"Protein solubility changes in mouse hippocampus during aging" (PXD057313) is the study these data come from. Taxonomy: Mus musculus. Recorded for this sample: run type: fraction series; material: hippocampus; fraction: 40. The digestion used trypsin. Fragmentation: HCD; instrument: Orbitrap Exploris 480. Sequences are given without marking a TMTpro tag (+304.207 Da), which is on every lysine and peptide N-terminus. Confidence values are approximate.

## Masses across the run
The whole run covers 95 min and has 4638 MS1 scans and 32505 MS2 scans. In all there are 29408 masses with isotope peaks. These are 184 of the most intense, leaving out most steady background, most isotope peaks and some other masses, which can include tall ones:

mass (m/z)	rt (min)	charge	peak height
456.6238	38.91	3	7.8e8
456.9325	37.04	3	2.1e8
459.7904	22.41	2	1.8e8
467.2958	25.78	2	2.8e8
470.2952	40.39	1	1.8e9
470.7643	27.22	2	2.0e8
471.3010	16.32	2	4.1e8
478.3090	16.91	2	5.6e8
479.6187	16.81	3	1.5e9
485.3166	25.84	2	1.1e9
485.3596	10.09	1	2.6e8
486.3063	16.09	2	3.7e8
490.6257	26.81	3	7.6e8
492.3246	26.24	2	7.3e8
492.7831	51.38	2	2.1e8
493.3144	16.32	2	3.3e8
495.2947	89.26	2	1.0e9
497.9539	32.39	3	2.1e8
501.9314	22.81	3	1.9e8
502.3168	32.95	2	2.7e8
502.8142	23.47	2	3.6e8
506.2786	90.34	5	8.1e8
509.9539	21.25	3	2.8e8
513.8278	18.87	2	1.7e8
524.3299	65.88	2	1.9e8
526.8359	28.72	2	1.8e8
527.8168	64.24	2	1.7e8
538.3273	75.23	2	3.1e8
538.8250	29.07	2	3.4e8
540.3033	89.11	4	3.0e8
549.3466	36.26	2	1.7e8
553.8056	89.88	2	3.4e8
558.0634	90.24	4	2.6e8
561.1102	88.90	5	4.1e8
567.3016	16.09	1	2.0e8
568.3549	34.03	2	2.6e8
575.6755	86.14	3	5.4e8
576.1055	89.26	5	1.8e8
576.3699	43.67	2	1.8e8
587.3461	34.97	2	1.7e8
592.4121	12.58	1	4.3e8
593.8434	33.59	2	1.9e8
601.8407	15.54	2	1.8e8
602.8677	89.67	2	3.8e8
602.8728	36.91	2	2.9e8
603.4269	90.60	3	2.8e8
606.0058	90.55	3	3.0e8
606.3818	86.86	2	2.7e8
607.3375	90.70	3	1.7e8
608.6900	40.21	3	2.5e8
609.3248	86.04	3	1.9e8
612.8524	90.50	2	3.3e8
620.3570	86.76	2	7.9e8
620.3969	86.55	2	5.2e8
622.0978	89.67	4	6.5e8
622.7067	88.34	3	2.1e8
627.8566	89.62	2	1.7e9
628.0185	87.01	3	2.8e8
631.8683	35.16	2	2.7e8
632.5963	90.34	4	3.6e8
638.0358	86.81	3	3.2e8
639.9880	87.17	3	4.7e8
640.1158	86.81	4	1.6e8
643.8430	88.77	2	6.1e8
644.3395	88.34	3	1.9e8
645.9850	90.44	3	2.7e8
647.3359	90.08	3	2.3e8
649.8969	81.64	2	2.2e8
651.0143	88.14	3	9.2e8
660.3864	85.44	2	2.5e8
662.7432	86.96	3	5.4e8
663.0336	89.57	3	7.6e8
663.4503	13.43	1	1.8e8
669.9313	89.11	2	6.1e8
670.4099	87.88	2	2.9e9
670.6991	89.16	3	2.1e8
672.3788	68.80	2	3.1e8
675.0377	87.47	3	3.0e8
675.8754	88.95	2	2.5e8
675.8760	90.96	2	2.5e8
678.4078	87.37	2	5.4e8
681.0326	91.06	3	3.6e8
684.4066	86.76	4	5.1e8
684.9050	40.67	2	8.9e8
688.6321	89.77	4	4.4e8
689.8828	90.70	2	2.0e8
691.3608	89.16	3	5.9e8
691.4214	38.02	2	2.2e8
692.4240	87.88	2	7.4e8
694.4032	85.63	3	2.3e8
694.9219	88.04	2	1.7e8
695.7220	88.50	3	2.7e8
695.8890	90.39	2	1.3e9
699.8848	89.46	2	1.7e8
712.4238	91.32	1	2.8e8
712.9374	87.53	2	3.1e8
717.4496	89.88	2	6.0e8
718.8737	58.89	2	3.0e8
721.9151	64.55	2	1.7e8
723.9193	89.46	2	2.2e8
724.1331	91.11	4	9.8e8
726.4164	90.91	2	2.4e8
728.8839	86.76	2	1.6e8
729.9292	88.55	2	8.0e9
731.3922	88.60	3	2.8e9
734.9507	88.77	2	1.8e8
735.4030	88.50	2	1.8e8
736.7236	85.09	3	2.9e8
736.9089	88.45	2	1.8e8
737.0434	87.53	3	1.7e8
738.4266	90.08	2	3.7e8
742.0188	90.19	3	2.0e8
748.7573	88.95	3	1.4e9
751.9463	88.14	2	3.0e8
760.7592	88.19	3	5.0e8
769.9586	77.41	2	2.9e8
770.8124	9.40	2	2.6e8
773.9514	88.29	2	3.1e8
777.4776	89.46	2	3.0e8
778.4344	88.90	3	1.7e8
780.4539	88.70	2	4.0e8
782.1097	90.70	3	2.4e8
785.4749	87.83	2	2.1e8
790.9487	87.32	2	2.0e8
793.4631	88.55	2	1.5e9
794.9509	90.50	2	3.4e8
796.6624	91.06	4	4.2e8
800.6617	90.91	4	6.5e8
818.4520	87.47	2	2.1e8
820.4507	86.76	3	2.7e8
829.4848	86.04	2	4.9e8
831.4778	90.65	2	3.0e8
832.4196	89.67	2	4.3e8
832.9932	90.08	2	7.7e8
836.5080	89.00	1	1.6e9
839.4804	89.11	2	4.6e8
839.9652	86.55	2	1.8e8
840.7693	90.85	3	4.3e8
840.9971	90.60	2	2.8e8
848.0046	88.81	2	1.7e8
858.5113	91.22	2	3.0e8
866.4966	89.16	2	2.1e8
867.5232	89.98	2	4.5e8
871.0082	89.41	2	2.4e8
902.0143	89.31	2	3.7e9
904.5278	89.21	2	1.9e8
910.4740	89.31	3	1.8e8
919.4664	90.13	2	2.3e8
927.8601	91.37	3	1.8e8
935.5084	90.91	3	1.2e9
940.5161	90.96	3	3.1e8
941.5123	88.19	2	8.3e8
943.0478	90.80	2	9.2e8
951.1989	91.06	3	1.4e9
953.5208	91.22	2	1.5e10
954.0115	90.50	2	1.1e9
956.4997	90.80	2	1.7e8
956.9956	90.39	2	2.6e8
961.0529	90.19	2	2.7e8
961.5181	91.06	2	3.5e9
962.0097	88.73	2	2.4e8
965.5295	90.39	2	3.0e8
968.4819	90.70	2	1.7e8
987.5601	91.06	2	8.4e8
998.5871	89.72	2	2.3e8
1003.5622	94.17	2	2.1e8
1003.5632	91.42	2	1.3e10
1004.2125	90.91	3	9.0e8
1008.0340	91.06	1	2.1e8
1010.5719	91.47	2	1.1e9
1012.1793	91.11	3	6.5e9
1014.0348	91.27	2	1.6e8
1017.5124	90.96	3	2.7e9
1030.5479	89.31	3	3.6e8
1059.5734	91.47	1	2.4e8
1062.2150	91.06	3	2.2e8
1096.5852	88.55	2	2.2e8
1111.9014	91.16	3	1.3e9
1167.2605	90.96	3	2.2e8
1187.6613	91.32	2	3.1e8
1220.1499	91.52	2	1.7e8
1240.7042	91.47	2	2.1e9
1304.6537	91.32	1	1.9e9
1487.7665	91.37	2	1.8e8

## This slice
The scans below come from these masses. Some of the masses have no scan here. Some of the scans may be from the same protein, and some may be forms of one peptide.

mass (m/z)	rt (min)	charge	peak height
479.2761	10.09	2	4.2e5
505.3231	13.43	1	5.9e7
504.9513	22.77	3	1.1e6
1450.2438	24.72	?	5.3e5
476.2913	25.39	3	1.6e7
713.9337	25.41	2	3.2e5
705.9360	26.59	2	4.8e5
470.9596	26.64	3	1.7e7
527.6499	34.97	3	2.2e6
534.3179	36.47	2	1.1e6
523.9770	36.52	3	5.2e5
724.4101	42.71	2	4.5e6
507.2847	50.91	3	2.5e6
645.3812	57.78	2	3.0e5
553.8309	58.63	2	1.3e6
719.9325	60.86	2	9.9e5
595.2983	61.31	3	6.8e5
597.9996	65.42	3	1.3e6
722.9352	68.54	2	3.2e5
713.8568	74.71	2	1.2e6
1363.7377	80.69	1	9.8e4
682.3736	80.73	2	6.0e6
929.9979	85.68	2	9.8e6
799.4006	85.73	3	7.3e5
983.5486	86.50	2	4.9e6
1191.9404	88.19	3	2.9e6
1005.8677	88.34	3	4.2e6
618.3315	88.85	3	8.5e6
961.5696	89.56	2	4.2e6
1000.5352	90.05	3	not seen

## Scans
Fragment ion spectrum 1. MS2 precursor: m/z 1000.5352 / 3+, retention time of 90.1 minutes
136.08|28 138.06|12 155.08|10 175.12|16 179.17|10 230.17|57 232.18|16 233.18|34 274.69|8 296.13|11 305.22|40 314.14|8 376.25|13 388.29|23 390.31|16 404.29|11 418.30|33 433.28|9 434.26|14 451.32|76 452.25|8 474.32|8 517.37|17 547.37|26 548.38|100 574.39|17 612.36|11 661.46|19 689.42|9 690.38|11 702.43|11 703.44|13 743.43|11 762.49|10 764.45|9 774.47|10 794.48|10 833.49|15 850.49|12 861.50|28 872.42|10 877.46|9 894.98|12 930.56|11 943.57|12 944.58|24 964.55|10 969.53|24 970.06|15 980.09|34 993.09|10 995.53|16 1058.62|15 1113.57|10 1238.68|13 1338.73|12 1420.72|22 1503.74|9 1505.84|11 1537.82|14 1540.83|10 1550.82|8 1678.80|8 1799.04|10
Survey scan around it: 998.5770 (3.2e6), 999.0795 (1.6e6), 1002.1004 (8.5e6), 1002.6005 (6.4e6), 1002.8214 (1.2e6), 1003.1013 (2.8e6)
Match: EEVKEVYMGNVIQGGEGQAPTR (probable)
Assignments:
Y immonium 136.08
y1 175.12
cleaved tag 305.22
b1 434.26
b5^2+ 612.36
b7^2+ 743.43
y9 872.42
y11 1113.57

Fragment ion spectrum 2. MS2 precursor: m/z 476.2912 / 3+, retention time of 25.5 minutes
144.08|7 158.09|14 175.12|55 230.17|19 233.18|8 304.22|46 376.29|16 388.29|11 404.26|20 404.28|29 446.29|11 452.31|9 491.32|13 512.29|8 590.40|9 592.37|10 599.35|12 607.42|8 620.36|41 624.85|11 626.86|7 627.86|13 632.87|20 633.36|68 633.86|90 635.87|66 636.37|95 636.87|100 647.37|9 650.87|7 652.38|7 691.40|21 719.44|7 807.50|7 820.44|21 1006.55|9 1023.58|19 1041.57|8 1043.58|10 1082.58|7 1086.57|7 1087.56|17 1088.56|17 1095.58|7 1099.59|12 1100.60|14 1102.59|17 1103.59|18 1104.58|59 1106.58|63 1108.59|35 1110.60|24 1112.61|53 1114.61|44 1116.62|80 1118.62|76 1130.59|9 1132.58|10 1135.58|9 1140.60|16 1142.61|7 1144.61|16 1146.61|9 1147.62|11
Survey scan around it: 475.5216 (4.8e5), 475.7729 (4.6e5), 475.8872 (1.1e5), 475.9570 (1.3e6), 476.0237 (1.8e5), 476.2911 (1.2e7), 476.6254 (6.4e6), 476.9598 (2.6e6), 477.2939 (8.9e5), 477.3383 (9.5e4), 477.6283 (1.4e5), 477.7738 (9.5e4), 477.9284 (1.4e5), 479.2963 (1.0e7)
Match: VSEAEKR (confident)
Assignments:
y1-NH3 158.09
y1 175.12
y2^2+ 304.22
a1 376.29
y4^2+ 404.26
b1 404.28
b2 491.32
y6^2+ 512.29
y2-NH3 590.40
a3 592.37
y2 607.42
b3 620.36
b4 691.40
y3-NH3 719.44
y4 807.50
b5 820.44
y6-NH3 1006.55
y6 1023.58

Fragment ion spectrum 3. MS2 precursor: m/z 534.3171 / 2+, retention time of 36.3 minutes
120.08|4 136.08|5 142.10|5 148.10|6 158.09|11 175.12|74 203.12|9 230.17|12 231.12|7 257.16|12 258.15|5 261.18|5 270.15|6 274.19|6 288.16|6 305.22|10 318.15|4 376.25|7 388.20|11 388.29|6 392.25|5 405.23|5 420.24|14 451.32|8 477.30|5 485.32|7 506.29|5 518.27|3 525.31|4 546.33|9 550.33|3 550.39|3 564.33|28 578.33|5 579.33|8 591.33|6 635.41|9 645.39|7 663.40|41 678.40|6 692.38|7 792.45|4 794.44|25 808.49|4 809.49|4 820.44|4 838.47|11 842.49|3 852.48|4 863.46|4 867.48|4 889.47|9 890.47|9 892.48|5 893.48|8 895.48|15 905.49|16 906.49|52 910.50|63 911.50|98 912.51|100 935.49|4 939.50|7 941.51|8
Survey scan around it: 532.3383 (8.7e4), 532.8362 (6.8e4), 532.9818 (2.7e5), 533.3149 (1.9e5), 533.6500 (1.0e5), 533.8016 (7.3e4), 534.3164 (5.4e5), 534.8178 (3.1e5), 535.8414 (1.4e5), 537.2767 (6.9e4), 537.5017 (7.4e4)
Match: ATSVMVR (confident)
Assignments:
y1-NH3 158.09
y1 175.12
y2-NH3 257.16
int. TSV-H2O 270.15
y2 274.19
int. TSV 288.16
cleaved tag 305.22
int. SVM 318.15
b1 376.25
y3-NH3 388.20
y3 405.23
b2 477.30
p-H2O^2+ 525.31
b3-H2O 546.33
b3 564.33
y5 591.33
a4 635.41
b4-H2O 645.39
b4 663.40
y6 692.38
b5 794.44

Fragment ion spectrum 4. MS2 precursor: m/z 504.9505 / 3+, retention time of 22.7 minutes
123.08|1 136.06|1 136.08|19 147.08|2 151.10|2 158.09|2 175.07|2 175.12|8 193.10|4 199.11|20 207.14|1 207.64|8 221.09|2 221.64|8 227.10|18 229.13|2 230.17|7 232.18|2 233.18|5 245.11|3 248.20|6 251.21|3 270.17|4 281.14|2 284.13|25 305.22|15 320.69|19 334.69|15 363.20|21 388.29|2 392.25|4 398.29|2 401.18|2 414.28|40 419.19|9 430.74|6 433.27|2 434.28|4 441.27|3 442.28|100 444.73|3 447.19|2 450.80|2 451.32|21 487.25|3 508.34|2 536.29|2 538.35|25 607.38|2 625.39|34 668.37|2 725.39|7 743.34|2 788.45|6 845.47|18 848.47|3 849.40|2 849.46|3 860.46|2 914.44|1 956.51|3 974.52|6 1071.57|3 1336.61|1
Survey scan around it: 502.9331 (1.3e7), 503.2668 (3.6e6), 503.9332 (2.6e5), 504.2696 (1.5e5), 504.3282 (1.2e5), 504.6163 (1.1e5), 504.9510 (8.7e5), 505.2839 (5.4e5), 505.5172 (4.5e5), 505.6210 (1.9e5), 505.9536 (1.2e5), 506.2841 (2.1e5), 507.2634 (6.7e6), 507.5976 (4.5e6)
Match: HPEGYSSK (confident)
Assignments:
Y immonium 136.08
int. SS-CO 147.08
int. SS 175.07
int. GY-CO 193.10
int. PE-CO 199.11
int. GY 221.09
b1^2+ 221.64
int. PE 227.10
b2^2+ 270.17
int. PEG 284.13
cleaved tag 305.22
b3^2+ 334.69
b4^2+ 363.20
a1 414.28
b1 442.28
b5^2+ 444.73
int. PEGY 447.19
y1 451.32
y7^2+ 536.29
y2 538.35
y3-H2O 607.38
y3 625.39
b3 668.37
b4 725.39
y4 788.45
y5 845.47
y6-H2O 956.51
y6 974.52
y7 1071.57

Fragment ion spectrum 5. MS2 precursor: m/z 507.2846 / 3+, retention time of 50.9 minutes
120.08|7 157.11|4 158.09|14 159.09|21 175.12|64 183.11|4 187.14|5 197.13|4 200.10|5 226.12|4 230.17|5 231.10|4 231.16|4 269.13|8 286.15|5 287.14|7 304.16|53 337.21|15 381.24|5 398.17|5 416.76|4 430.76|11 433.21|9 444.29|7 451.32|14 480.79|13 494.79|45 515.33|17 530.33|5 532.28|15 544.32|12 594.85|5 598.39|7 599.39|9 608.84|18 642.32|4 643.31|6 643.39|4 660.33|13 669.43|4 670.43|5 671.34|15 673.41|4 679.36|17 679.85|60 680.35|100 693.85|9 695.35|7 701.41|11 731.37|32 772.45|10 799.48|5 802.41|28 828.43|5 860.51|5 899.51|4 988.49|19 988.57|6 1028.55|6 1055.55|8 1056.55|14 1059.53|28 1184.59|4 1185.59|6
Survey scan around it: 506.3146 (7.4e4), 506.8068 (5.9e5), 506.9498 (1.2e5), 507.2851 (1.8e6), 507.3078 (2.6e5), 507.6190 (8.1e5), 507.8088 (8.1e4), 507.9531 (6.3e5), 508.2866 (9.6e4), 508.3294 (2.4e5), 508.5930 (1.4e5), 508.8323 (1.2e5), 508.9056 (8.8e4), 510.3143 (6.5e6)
Match: RAWAAQVEER (confident)
Assignments:
y1-H2O 157.11
y1-NH3 158.09
W immonium 159.09
y1 175.12
int. AQ 200.10
b1^2+ 231.16
y2-H2O 286.15
y2-NH3 287.14
y2 304.16
b5^2+ 430.76
y3 433.21
b6^2+ 494.79
b2-NH3 515.33
y4 532.28
b7^2+ 544.32
b8^2+ 608.84
y5-H2O 642.32
y5-NH3 643.31
y5 660.33
b3-NH3 701.41
y6 731.37
b4-NH3 772.45
y7 802.41
b5 860.51
y8 988.49
b6 988.57
y9 1059.53

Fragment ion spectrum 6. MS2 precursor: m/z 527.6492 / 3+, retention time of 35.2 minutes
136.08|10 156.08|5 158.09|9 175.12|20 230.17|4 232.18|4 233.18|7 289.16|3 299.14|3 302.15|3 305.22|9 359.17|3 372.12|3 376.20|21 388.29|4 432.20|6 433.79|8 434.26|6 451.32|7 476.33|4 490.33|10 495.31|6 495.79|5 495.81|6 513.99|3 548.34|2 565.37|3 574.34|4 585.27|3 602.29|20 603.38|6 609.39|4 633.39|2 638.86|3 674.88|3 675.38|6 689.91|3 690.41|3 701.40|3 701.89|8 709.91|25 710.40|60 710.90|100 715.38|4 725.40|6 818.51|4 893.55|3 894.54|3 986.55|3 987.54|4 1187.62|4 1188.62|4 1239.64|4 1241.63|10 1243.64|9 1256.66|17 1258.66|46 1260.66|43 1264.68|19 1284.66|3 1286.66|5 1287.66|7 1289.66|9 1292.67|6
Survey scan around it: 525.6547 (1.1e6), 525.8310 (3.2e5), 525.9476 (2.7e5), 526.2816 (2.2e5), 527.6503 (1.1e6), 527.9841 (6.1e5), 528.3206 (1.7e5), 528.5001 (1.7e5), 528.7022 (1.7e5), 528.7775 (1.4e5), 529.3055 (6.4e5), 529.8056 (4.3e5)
Match: EKLPESGGR (confident)
Assignments:
y1-NH3 158.09
y1 175.12
y3 289.16
cleaved tag 305.22
y4-NH3 359.17
y4 376.20
b2^2+ 433.79
b1 434.26
b3^2+ 490.33
y8^2+ 574.34
y6-NH3 585.27
y6 602.29
b5^2+ 603.38
y7 715.38

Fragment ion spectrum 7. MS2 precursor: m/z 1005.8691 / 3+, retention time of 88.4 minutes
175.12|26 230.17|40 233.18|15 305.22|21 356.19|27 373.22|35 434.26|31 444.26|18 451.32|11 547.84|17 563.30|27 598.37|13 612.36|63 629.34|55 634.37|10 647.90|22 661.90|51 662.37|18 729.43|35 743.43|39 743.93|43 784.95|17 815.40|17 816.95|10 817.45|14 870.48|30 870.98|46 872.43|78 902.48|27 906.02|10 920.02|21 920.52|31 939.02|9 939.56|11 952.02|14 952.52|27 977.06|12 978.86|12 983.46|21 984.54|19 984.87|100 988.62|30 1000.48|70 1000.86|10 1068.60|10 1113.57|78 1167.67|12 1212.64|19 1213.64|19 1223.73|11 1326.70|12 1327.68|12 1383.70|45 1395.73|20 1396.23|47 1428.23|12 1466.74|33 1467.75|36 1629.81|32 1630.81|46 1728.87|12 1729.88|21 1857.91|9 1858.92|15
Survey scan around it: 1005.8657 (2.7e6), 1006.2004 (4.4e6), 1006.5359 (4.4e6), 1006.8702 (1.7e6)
Relative to scan 1, this peptide measures about 16.00 Da heavier. Recurring here: that scan's b1, b5^2+, b7^2+, y1, y9 and y11.
Match: EEVKEVYM(ox)GNVIQGGEGQAPTR (confident)
Assignments:
y1 175.12
cleaved tag 305.22
y3-NH3 356.19
y3 373.22
b1 434.26
y4 444.26
b4^2+ 547.84
b2 563.30
b5^2+ 612.36
y6 629.34
a3 634.37
b6^2+ 661.90
b3 662.37
b7^2+ 743.43
b7^2+ isotope 743.93
y8 815.40
b8^2+ 816.95
b8^2+ isotope 817.45
y9 872.43
b10^2+ 902.48
b11^2+ 952.02
b11^2+ isotope 952.52
y10-NH3 983.46
p-CH4SO^3+ 984.54
y10 1000.48
y11 1113.57
y12 1212.64
b17-H2O^2+ 1213.64
b5 1223.73
y14 1383.70
y15-CH4SO 1466.74
y15-CH4SO isotope 1467.75
y16-CH4SO 1629.81
y16-CH4SO isotope 1630.81
y17-CH4SO 1728.87
y17-CH4SO isotope 1729.88
y18-CH4SO 1857.91
y18-CH4SO isotope 1858.92

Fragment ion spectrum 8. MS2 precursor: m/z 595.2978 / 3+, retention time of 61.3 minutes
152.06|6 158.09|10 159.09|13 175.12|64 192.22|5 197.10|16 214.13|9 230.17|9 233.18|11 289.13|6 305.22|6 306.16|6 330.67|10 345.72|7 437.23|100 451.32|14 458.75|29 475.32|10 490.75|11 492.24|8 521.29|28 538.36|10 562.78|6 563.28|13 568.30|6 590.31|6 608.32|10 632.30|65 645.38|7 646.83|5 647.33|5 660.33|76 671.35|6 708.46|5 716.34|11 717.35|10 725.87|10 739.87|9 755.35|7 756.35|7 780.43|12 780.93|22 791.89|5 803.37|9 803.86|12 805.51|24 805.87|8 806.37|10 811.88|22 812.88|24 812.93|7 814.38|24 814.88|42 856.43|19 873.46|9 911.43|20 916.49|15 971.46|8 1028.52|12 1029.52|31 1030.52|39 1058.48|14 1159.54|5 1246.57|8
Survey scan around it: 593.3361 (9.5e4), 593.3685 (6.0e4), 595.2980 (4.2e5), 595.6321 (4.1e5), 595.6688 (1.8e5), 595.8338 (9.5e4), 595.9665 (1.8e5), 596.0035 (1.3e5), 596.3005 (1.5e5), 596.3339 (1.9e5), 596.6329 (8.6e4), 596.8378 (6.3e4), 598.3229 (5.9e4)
Match: TDSTSDGRPAWMR (confident)
Assignments:
y1-NH3 158.09
W immonium 159.09
y1 175.12
int. GR 214.13
y2-NH3 289.13
cleaved tag 305.22
y2 306.16
y5^2+ 330.67
y7^2+ 437.23
y3 492.24
b2 521.29
b8^2+ 562.78
y4 563.28
b3-H2O 590.31
b3 608.32
y11^2+ 632.30
b10^2+ 646.83
b10^2+ isotope 647.33
y5 660.33
b11^2+ 739.87
y7-NH3 856.43
y7 873.46
b6 911.43
y8-NH3 971.46
y9-NH3 1058.48
y10-NH3 1159.54
y11-NH3 1246.57

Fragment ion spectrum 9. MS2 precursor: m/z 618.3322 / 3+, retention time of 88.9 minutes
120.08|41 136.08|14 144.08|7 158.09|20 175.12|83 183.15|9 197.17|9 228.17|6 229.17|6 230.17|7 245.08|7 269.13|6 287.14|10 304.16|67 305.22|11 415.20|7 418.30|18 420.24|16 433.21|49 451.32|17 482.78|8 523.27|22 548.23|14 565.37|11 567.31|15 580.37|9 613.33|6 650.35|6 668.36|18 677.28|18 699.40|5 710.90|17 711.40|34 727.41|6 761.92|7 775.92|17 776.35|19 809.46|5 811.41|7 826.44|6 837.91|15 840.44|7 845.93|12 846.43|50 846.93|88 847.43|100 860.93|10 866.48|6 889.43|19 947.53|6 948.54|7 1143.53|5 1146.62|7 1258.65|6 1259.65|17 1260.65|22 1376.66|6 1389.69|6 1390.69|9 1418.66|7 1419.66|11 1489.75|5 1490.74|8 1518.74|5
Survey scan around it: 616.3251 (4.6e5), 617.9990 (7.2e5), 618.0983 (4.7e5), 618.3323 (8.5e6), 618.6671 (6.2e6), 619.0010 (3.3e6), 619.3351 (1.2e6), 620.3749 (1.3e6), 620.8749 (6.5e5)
Match: LFQDRLVEDEER (confident)
Assignments:
F immonium 120.08
y1-NH3 158.09
y1 175.12
int. ED 245.08
y2-NH3 287.14
y2 304.16
cleaved tag 305.22
y3-H2O 415.20
b1 418.30
y3 433.21
b5^2+ 482.78
y8^2+ 523.27
y4 548.23
b2 565.37
y5 677.28
b9^2+ 710.90
y6 776.35
y7 889.43
b5-NH3 947.53
b5-NH3 isotope 948.54
y9-NH3 1143.53
y11-NH3 1418.66
y11-NH3 isotope 1419.66

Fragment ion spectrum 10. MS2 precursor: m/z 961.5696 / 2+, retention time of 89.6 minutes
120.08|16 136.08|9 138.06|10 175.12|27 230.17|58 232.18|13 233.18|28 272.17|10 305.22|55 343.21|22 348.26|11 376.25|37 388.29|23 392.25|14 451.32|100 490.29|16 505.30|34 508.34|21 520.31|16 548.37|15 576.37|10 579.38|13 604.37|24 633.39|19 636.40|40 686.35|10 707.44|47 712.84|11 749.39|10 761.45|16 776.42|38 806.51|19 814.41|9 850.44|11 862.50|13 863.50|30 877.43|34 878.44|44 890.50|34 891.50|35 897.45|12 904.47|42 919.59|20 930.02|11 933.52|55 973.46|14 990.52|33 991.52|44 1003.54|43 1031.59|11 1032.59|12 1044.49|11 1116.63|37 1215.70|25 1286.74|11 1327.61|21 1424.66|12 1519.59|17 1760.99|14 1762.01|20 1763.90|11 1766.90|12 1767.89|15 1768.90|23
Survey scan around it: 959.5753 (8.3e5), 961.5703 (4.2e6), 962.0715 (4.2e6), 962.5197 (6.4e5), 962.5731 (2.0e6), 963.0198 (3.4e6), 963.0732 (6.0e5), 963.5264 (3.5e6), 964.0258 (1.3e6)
Match: AEVGDQVLVAGQK (confident)
Assignments:
cleaved tag 305.22
a1 348.26
b1 376.25
y1 451.32
b2 505.30
a3 576.37
y2 579.38
b3 604.37
y3 636.40
y4 707.44
b5 776.42
y5 806.51
b6 904.47
y6 919.59
b7 1003.54
b8 1116.63
b9 1215.70
b10 1286.74

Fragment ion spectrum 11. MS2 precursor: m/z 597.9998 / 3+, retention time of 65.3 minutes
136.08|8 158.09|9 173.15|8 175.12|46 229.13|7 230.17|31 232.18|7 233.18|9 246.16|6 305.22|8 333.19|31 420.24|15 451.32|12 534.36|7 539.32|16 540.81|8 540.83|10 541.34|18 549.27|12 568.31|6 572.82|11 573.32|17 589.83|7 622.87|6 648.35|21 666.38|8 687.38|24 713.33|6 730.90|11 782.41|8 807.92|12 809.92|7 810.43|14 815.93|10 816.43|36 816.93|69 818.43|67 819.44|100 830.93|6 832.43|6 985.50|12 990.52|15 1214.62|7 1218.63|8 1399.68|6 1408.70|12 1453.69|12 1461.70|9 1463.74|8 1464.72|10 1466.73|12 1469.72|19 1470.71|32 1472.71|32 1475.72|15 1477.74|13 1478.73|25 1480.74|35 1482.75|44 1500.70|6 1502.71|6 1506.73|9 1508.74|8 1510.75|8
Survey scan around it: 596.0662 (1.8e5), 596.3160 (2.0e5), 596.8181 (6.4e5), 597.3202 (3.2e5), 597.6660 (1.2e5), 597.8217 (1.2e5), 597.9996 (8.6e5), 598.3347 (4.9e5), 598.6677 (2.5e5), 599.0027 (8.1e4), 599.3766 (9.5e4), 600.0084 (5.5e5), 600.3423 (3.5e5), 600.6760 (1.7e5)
Match: DLDKYSESAR (confident)
Assignments:
Y immonium 136.08
y1-NH3 158.09
y1 175.12
y2-NH3 229.13
y2 246.16
cleaved tag 305.22
y3 333.19
b1 420.24
b4^2+ 540.83
y5 549.27
y7^2+ 572.82
b3 648.35

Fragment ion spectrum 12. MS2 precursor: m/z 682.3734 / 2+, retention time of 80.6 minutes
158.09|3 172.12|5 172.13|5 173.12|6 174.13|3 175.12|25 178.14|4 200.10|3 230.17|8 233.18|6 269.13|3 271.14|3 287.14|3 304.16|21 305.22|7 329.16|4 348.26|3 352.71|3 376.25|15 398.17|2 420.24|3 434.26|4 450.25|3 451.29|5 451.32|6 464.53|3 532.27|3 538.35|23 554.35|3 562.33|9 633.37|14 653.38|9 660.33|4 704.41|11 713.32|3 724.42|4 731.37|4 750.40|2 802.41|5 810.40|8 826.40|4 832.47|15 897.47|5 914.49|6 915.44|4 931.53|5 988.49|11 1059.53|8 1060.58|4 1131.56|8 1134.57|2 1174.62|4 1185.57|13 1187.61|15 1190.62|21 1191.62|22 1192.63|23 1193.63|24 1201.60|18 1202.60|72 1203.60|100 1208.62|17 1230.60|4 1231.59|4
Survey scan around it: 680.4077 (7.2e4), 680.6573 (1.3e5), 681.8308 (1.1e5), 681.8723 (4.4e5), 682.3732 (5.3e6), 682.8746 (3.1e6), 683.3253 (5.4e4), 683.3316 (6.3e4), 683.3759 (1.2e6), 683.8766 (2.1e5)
Against scan 5, the neutral mass is about 156.10 Da lighter. Recurring here: that scan's y1, y2, y4, y5, y6, y7 and y8. Moved by the same mass: scan 5's b5 to 704.41 (b4 here), b6 to 832.47 (b5 here).
Match: AWAAQVEER (confident)
Assignments:
y1-NH3 158.09
y1 175.12
int. AAQ 271.14
y2-NH3 287.14
y2 304.16
cleaved tag 305.22
int. WAA 329.16
a1 348.26
b1 376.25
y4 532.27
b2 562.33
b3 633.37
y5 660.33
b4 704.41
y6 731.37
y7 802.41
b5 832.47
b6 931.53
y8 988.49
b7 1060.58

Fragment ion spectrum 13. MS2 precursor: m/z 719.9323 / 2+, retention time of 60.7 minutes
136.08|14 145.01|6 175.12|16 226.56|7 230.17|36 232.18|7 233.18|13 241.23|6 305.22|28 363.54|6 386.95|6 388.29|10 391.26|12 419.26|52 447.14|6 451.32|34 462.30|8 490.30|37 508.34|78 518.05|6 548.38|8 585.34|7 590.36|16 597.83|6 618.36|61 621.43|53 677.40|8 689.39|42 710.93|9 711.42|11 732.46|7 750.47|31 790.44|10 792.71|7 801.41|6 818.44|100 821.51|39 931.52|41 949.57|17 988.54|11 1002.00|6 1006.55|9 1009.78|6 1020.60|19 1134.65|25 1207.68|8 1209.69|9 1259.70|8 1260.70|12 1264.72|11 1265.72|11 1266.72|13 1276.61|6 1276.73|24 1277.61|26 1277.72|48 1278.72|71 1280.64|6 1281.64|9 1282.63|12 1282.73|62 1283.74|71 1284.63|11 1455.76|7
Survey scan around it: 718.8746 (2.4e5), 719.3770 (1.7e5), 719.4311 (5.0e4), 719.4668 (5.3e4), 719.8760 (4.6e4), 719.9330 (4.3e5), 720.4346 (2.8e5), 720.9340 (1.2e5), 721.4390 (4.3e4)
Match: NAQAELGK (confident)
Assignments:
cleaved tag 305.22
a1 391.26
b1 419.26
y1 451.32
a2 462.30
b2 490.30
y2 508.34
a3 590.36
b3 618.36
y3 621.43
b4 689.39
p-H2O^2+ 710.93
p-NH3^2+ 711.42
y4-H2O 732.46
y4 750.47
a5 790.44
b5-NH3 801.41
b5 818.44
y5 821.51
b6 931.52
y6 949.57
b7 988.54
y7 1020.60

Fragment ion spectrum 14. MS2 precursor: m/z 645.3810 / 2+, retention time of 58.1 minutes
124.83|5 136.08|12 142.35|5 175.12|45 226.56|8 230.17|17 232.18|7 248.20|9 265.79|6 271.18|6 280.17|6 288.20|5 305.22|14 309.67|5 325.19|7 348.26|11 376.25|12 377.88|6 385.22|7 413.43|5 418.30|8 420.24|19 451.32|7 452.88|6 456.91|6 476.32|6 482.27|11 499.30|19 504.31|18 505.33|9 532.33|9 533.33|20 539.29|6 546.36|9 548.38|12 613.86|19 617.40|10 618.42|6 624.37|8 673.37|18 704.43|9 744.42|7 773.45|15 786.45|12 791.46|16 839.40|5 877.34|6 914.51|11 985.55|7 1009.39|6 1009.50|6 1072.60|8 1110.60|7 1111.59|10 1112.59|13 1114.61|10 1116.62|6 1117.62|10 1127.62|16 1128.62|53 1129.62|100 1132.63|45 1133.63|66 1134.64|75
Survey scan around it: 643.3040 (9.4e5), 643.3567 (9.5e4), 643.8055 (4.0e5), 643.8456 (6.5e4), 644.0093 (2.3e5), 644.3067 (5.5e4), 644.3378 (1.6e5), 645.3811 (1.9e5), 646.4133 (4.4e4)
Match: AQISSPNLR (confident)
Assignments:
y1 175.12
y2-NH3 271.18
y2 288.20
cleaved tag 305.22
int. PNL 325.19
a1 348.26
b1 376.25
y3-NH3 385.22
a2 476.32
y4-NH3 482.27
y4 499.30
b2 504.31
b3 617.40
y6 673.37
b4 704.43
b5-H2O 773.45
y7 786.45
b5 791.46
y8 914.51

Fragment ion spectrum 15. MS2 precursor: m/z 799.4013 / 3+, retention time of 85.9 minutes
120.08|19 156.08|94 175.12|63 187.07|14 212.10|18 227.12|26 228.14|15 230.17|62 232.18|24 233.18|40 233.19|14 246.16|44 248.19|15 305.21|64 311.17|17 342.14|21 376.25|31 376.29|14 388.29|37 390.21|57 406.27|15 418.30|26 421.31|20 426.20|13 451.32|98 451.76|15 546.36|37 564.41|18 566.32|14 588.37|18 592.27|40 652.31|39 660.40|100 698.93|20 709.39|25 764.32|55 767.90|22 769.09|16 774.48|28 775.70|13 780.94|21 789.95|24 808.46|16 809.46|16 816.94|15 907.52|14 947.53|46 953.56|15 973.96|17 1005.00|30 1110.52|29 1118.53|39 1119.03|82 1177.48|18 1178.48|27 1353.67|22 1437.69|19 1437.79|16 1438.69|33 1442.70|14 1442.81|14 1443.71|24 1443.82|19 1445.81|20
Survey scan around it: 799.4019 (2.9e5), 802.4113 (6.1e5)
Match: FGEAVVVGRPGSGDGDSDQSR (probable)
Assignments:
F immonium 120.08
y1 175.12
cleaved tag 305.21
y3 390.21
y5 592.27
b4 709.39
y7 764.32
b5 808.46
b14^2+ 816.94
b6 907.52
y12 1177.48
b12-H2O 1442.81
b12-H2O isotope 1443.82

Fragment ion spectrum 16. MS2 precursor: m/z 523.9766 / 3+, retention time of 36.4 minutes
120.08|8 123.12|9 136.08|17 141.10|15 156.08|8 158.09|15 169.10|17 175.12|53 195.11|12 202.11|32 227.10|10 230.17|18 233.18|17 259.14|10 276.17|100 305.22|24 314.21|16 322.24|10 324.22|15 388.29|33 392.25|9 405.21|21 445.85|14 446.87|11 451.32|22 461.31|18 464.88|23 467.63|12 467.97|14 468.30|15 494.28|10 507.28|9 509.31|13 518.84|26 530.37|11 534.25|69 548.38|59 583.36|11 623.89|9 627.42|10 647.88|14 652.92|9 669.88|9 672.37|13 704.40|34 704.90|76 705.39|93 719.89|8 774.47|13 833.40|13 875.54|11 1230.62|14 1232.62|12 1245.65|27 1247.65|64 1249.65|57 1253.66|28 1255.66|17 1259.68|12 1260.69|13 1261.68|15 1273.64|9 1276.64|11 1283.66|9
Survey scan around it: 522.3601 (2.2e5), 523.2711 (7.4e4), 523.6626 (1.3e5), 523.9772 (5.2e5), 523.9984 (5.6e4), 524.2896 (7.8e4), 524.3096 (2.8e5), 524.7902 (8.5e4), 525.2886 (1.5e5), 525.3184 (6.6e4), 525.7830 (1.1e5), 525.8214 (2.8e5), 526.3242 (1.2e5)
Match: KALDEETR (confident)
Assignments:
y1-NH3 158.09
y1 175.12
y2-NH3 259.14
y2 276.17
cleaved tag 305.22
y3 405.21
b4^2+ 518.84
y4 534.25
b5^2+ 583.36
b6^2+ 647.88
y7 833.40

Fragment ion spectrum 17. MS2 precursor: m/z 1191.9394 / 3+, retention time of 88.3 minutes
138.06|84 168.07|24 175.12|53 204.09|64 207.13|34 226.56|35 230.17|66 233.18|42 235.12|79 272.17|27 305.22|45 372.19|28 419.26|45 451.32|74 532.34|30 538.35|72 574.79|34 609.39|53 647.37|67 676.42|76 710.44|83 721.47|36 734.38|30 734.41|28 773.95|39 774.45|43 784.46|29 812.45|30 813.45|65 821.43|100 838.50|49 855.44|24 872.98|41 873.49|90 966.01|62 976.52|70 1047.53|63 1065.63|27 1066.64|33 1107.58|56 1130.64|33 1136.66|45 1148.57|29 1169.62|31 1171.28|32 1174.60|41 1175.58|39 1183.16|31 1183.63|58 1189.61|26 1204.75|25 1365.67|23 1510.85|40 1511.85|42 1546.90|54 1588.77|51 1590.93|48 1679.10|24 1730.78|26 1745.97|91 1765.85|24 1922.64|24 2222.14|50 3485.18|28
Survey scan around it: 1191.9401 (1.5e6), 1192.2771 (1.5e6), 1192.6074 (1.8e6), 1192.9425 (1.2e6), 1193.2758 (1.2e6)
Match: NLDSSPETSSSM(ox)SSVPHSSSIANLQTASK (confident)
Assignments:
cleaved tag 305.22
b1 419.26
y1 451.32
b2 532.34
y2 538.35
y3 609.39
b3 647.37
y4 710.44
b4 734.41
b5 821.43
y5 838.50
y14^2+ 872.98
b7 1047.53
y7 1065.63
y7 isotope 1066.64
y8 1136.66
b8 1148.57
y12 1510.85
y12 isotope 1511.85
b14 1730.78
b15-CH4SO 1765.85

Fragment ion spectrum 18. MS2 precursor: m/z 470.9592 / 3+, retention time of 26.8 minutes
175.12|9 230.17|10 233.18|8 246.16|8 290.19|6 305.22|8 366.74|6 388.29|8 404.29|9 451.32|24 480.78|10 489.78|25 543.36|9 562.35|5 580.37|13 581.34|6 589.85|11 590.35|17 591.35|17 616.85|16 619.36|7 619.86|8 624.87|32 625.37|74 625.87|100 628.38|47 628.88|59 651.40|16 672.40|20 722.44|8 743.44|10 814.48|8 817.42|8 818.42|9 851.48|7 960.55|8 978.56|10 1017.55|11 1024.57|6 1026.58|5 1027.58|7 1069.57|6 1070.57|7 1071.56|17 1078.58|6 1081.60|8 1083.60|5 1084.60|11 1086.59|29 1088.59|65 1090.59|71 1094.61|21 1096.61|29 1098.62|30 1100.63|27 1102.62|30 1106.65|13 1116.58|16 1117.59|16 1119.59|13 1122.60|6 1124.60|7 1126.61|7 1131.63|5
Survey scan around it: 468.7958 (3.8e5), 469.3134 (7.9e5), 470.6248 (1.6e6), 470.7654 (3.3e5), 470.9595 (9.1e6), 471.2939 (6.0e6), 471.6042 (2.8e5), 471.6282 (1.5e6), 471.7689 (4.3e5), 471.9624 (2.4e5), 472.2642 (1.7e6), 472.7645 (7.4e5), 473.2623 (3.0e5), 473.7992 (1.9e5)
Match: VREAAEK (probable)
Assignments:
cleaved tag 305.22
b1 404.29
y1 451.32
b6^2+ 480.78
b2-NH3 543.36
y2-H2O 562.35
y2 580.37
y3 651.40
b3-NH3 672.40
y4 722.44
b4-NH3 743.44
b5-NH3 814.48
y5 851.48
b6 960.55

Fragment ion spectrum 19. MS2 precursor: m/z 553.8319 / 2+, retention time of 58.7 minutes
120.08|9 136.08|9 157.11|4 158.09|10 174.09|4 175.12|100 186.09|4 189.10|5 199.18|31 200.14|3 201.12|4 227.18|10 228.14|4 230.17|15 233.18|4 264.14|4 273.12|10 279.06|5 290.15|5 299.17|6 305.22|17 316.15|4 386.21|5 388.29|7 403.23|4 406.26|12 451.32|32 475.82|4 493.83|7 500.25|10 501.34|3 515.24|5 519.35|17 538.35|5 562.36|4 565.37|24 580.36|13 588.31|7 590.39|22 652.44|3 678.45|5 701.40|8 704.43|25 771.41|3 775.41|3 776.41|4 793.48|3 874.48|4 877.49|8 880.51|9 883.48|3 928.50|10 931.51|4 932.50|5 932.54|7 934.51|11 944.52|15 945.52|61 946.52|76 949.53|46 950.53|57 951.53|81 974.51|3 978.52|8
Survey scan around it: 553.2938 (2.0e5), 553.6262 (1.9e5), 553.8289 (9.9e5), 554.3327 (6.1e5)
Match: TLANLDR (confident)
Assignments:
y1-H2O 157.11
y1-NH3 158.09
y1 175.12
y2-NH3 273.12
y2 290.15
int. LAN 299.17
cleaved tag 305.22
y3-NH3 386.21
y3 403.23
b1 406.26
y4-NH3 500.25
b2-H2O 501.34
b2 519.35
y5 588.31
b3 590.39
y6 701.40
b4 704.43
b6 932.54

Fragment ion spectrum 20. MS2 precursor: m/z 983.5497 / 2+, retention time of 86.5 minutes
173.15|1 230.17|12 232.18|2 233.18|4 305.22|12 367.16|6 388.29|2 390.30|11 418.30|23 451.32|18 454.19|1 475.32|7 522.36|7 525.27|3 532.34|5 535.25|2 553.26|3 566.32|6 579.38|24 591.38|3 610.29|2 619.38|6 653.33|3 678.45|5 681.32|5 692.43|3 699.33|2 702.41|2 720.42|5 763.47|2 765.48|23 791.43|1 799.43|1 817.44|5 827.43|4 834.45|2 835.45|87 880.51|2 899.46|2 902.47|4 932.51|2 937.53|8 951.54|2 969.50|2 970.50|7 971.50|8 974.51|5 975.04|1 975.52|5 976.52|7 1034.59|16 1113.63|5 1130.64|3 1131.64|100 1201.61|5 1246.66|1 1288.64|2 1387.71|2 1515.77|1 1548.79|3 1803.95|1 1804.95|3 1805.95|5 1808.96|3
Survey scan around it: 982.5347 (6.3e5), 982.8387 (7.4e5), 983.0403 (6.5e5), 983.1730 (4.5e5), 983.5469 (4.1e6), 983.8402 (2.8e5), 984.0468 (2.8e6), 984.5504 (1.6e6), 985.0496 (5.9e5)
Match: IGGSTDPPGDSVGAK (confident)
Assignments:
cleaved tag 305.22
int. DPPG 367.16
a1 390.30
b1 418.30
y1 451.32
int. PPGDS 454.19
b2 475.32
y2 522.36
b3 532.34
int. PPGDSV 553.26
y9^2+ 566.32
y3 579.38
a4 591.38
b4 619.38
y4 678.45
a5 692.43
b5-H2O 702.41
b5 720.42
y5 765.48
b6-H2O 817.44
b6 835.45
y6 880.51
b7 932.51
y7 937.53
p-NH3^2+ 975.04
y8 1034.59
y9-H2O 1113.63
y9 1131.64
b10 1201.61
y10 1246.66
b11 1288.64
b12 1387.71
b14 1515.77
y14 1548.79

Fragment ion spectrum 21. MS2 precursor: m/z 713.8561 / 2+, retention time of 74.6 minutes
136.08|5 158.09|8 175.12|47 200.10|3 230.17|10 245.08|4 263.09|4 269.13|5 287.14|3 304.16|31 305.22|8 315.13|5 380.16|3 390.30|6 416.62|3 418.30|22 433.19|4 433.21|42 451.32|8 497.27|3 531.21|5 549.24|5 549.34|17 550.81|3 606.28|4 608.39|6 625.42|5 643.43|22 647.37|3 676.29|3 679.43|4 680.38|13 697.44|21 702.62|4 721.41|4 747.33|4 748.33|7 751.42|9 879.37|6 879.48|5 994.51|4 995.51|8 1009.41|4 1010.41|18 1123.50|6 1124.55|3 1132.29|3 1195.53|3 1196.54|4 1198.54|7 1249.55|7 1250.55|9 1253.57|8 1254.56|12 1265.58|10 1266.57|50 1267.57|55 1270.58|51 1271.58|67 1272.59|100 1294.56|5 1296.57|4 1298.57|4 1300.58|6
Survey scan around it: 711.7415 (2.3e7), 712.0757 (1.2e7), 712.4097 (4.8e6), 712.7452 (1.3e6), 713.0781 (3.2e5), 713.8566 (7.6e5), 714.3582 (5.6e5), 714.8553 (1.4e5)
Match: LMMAQDEER (confident)
Assignments:
y1-NH3 158.09
y1 175.12
y2-NH3 287.14
y2 304.16
cleaved tag 305.22
int. AQD 315.13
a1 390.30
b1 418.30
y3 433.21
y4-NH3 531.21
b2 549.34
y5 676.29
b3 680.38
y6 747.33
b4 751.42
b5 879.48
b6 994.51
y8 1009.41

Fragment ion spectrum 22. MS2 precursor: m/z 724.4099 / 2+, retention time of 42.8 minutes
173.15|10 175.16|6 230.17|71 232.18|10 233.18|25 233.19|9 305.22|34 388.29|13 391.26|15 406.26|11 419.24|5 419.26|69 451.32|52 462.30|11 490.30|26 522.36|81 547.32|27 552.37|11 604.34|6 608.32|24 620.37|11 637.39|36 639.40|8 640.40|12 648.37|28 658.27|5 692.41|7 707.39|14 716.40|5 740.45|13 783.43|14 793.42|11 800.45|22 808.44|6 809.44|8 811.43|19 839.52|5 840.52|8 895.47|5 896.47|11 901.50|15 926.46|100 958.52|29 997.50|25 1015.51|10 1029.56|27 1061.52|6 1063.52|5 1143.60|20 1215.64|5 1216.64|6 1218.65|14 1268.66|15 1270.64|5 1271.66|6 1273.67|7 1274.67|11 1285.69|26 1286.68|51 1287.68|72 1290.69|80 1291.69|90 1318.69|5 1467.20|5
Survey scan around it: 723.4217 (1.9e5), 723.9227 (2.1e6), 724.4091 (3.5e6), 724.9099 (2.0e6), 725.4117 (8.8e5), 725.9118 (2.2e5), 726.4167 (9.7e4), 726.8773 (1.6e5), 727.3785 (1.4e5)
Match: NAGTYDAK (confident)
Assignments:
cleaved tag 305.22
a1 391.26
b1 419.26
y1 451.32
a2 462.30
b2 490.30
y2 522.36
b3 547.32
a4 620.37
y3 637.39
b4 648.37
a5 783.43
b5-H2O 793.42
y4 800.45
b5 811.43
y5 901.50
b6 926.46
y6 958.52
b7 997.50
y7 1029.56

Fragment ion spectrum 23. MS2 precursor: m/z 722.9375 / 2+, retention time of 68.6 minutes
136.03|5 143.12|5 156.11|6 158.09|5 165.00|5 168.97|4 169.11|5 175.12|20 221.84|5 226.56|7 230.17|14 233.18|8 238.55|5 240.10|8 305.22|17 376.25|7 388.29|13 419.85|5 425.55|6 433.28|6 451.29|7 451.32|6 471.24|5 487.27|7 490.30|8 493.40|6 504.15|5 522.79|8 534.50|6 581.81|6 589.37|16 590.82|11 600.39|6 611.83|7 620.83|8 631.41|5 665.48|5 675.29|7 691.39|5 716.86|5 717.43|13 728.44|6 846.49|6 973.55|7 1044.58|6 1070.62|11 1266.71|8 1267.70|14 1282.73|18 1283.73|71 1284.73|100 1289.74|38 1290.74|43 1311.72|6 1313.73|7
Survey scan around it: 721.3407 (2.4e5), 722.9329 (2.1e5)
Match: AGGVQQQALLR (confident)
Assignments:
y1-NH3 158.09
y1 175.12
cleaved tag 305.22
b1 376.25
b2 433.28
b3 490.30
b4 589.37
y5 600.39
b5 717.43
y6 728.44
b7 973.55
b8 1044.58

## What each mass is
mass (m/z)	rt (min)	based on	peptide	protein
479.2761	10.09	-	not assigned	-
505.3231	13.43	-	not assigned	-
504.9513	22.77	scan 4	HPEGYSSK	Frmd5
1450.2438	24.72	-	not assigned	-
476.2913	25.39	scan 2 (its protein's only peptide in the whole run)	VSEAEKR	Snx4 (or a close relative) (rests on one peptide)
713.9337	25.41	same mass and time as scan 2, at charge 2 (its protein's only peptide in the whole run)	VSEAEKR	Snx4 (or a close relative) (rests on one peptide)
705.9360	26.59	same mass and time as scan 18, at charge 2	VREAAEK	Hspa9
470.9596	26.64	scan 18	VREAAEK	Hspa9
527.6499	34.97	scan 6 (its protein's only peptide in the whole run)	EKLPESGGR	Lama1 (rests on one peptide)
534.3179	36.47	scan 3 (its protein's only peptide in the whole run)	ATSVMVR	Hdhd2 (rests on one peptide)
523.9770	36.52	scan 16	KALDEETR	Myh11
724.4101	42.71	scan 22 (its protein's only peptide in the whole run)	NAGTYDAK	Tppp3 (rests on one peptide)
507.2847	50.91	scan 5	RAWAAQVEER	Ccdc177
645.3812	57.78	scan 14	AQISSPNLR	Sh3pxd2a
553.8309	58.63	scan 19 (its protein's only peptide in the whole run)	TLANLDR	Serac1 (rests on one peptide)
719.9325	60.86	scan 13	NAQAELGK	Sh3pxd2a
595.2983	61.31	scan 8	TDSTSDGRPAWMR	Dync1h1
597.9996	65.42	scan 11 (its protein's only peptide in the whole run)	DLDKYSESAR	Lpcat1 (rests on one peptide)
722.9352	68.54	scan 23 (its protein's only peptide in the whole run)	AGGVQQQALLR	Znf536 (rests on one peptide)
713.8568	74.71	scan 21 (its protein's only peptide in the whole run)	LMMAQDEER	Xpot (rests on one peptide)
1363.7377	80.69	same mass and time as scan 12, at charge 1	AWAAQVEER	Ccdc177
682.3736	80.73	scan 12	AWAAQVEER	Ccdc177
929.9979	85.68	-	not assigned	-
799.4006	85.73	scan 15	FGEAVVVGRPGSGDGDSDQSR	Cacna1e
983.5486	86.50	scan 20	IGGSTDPPGDSVGAK	Clip3
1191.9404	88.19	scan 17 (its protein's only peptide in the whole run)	NLDSSPETSSSM(ox)SSVPHSSSIANLQTASK	Dmxl2 (rests on one peptide)
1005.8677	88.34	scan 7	EEVKEVYM(ox)GNVIQGGEGQAPTR	Acat1
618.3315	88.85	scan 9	LFQDRLVEDEER	Dync1h1
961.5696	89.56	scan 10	AEVGDQVLVAGQK	Clip3
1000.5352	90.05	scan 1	EEVKEVYMGNVIQGGEGQAPTR	Acat1

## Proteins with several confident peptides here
- Scans 5 and 12: 2 peptides of Coiled-coil domain-containing protein 177 (Ccdc177, Q3UHB8). These scans cover residues 392-401 of its 706 residues.
- Scans 8 and 9: 2 peptides of Cytoplasmic dynein 1 heavy chain 1 (Dync1h1, Q9JHU4). These scans cover residues 2830-2841 and 4364-4376 of its 4644 residues.
- Scans 10 and 20: 2 peptides of CAP-Gly domain-containing linker protein 3 (Clip3, B9EHT4). These scans cover residues 416-428 and 485-499 of its 547 residues.
- Scans 13 and 14: 2 peptides of SH3 and PX domain-containing protein 2A (Sh3pxd2a, O89032). These scans cover residues 416-424 and 675-682 of its 1124 residues.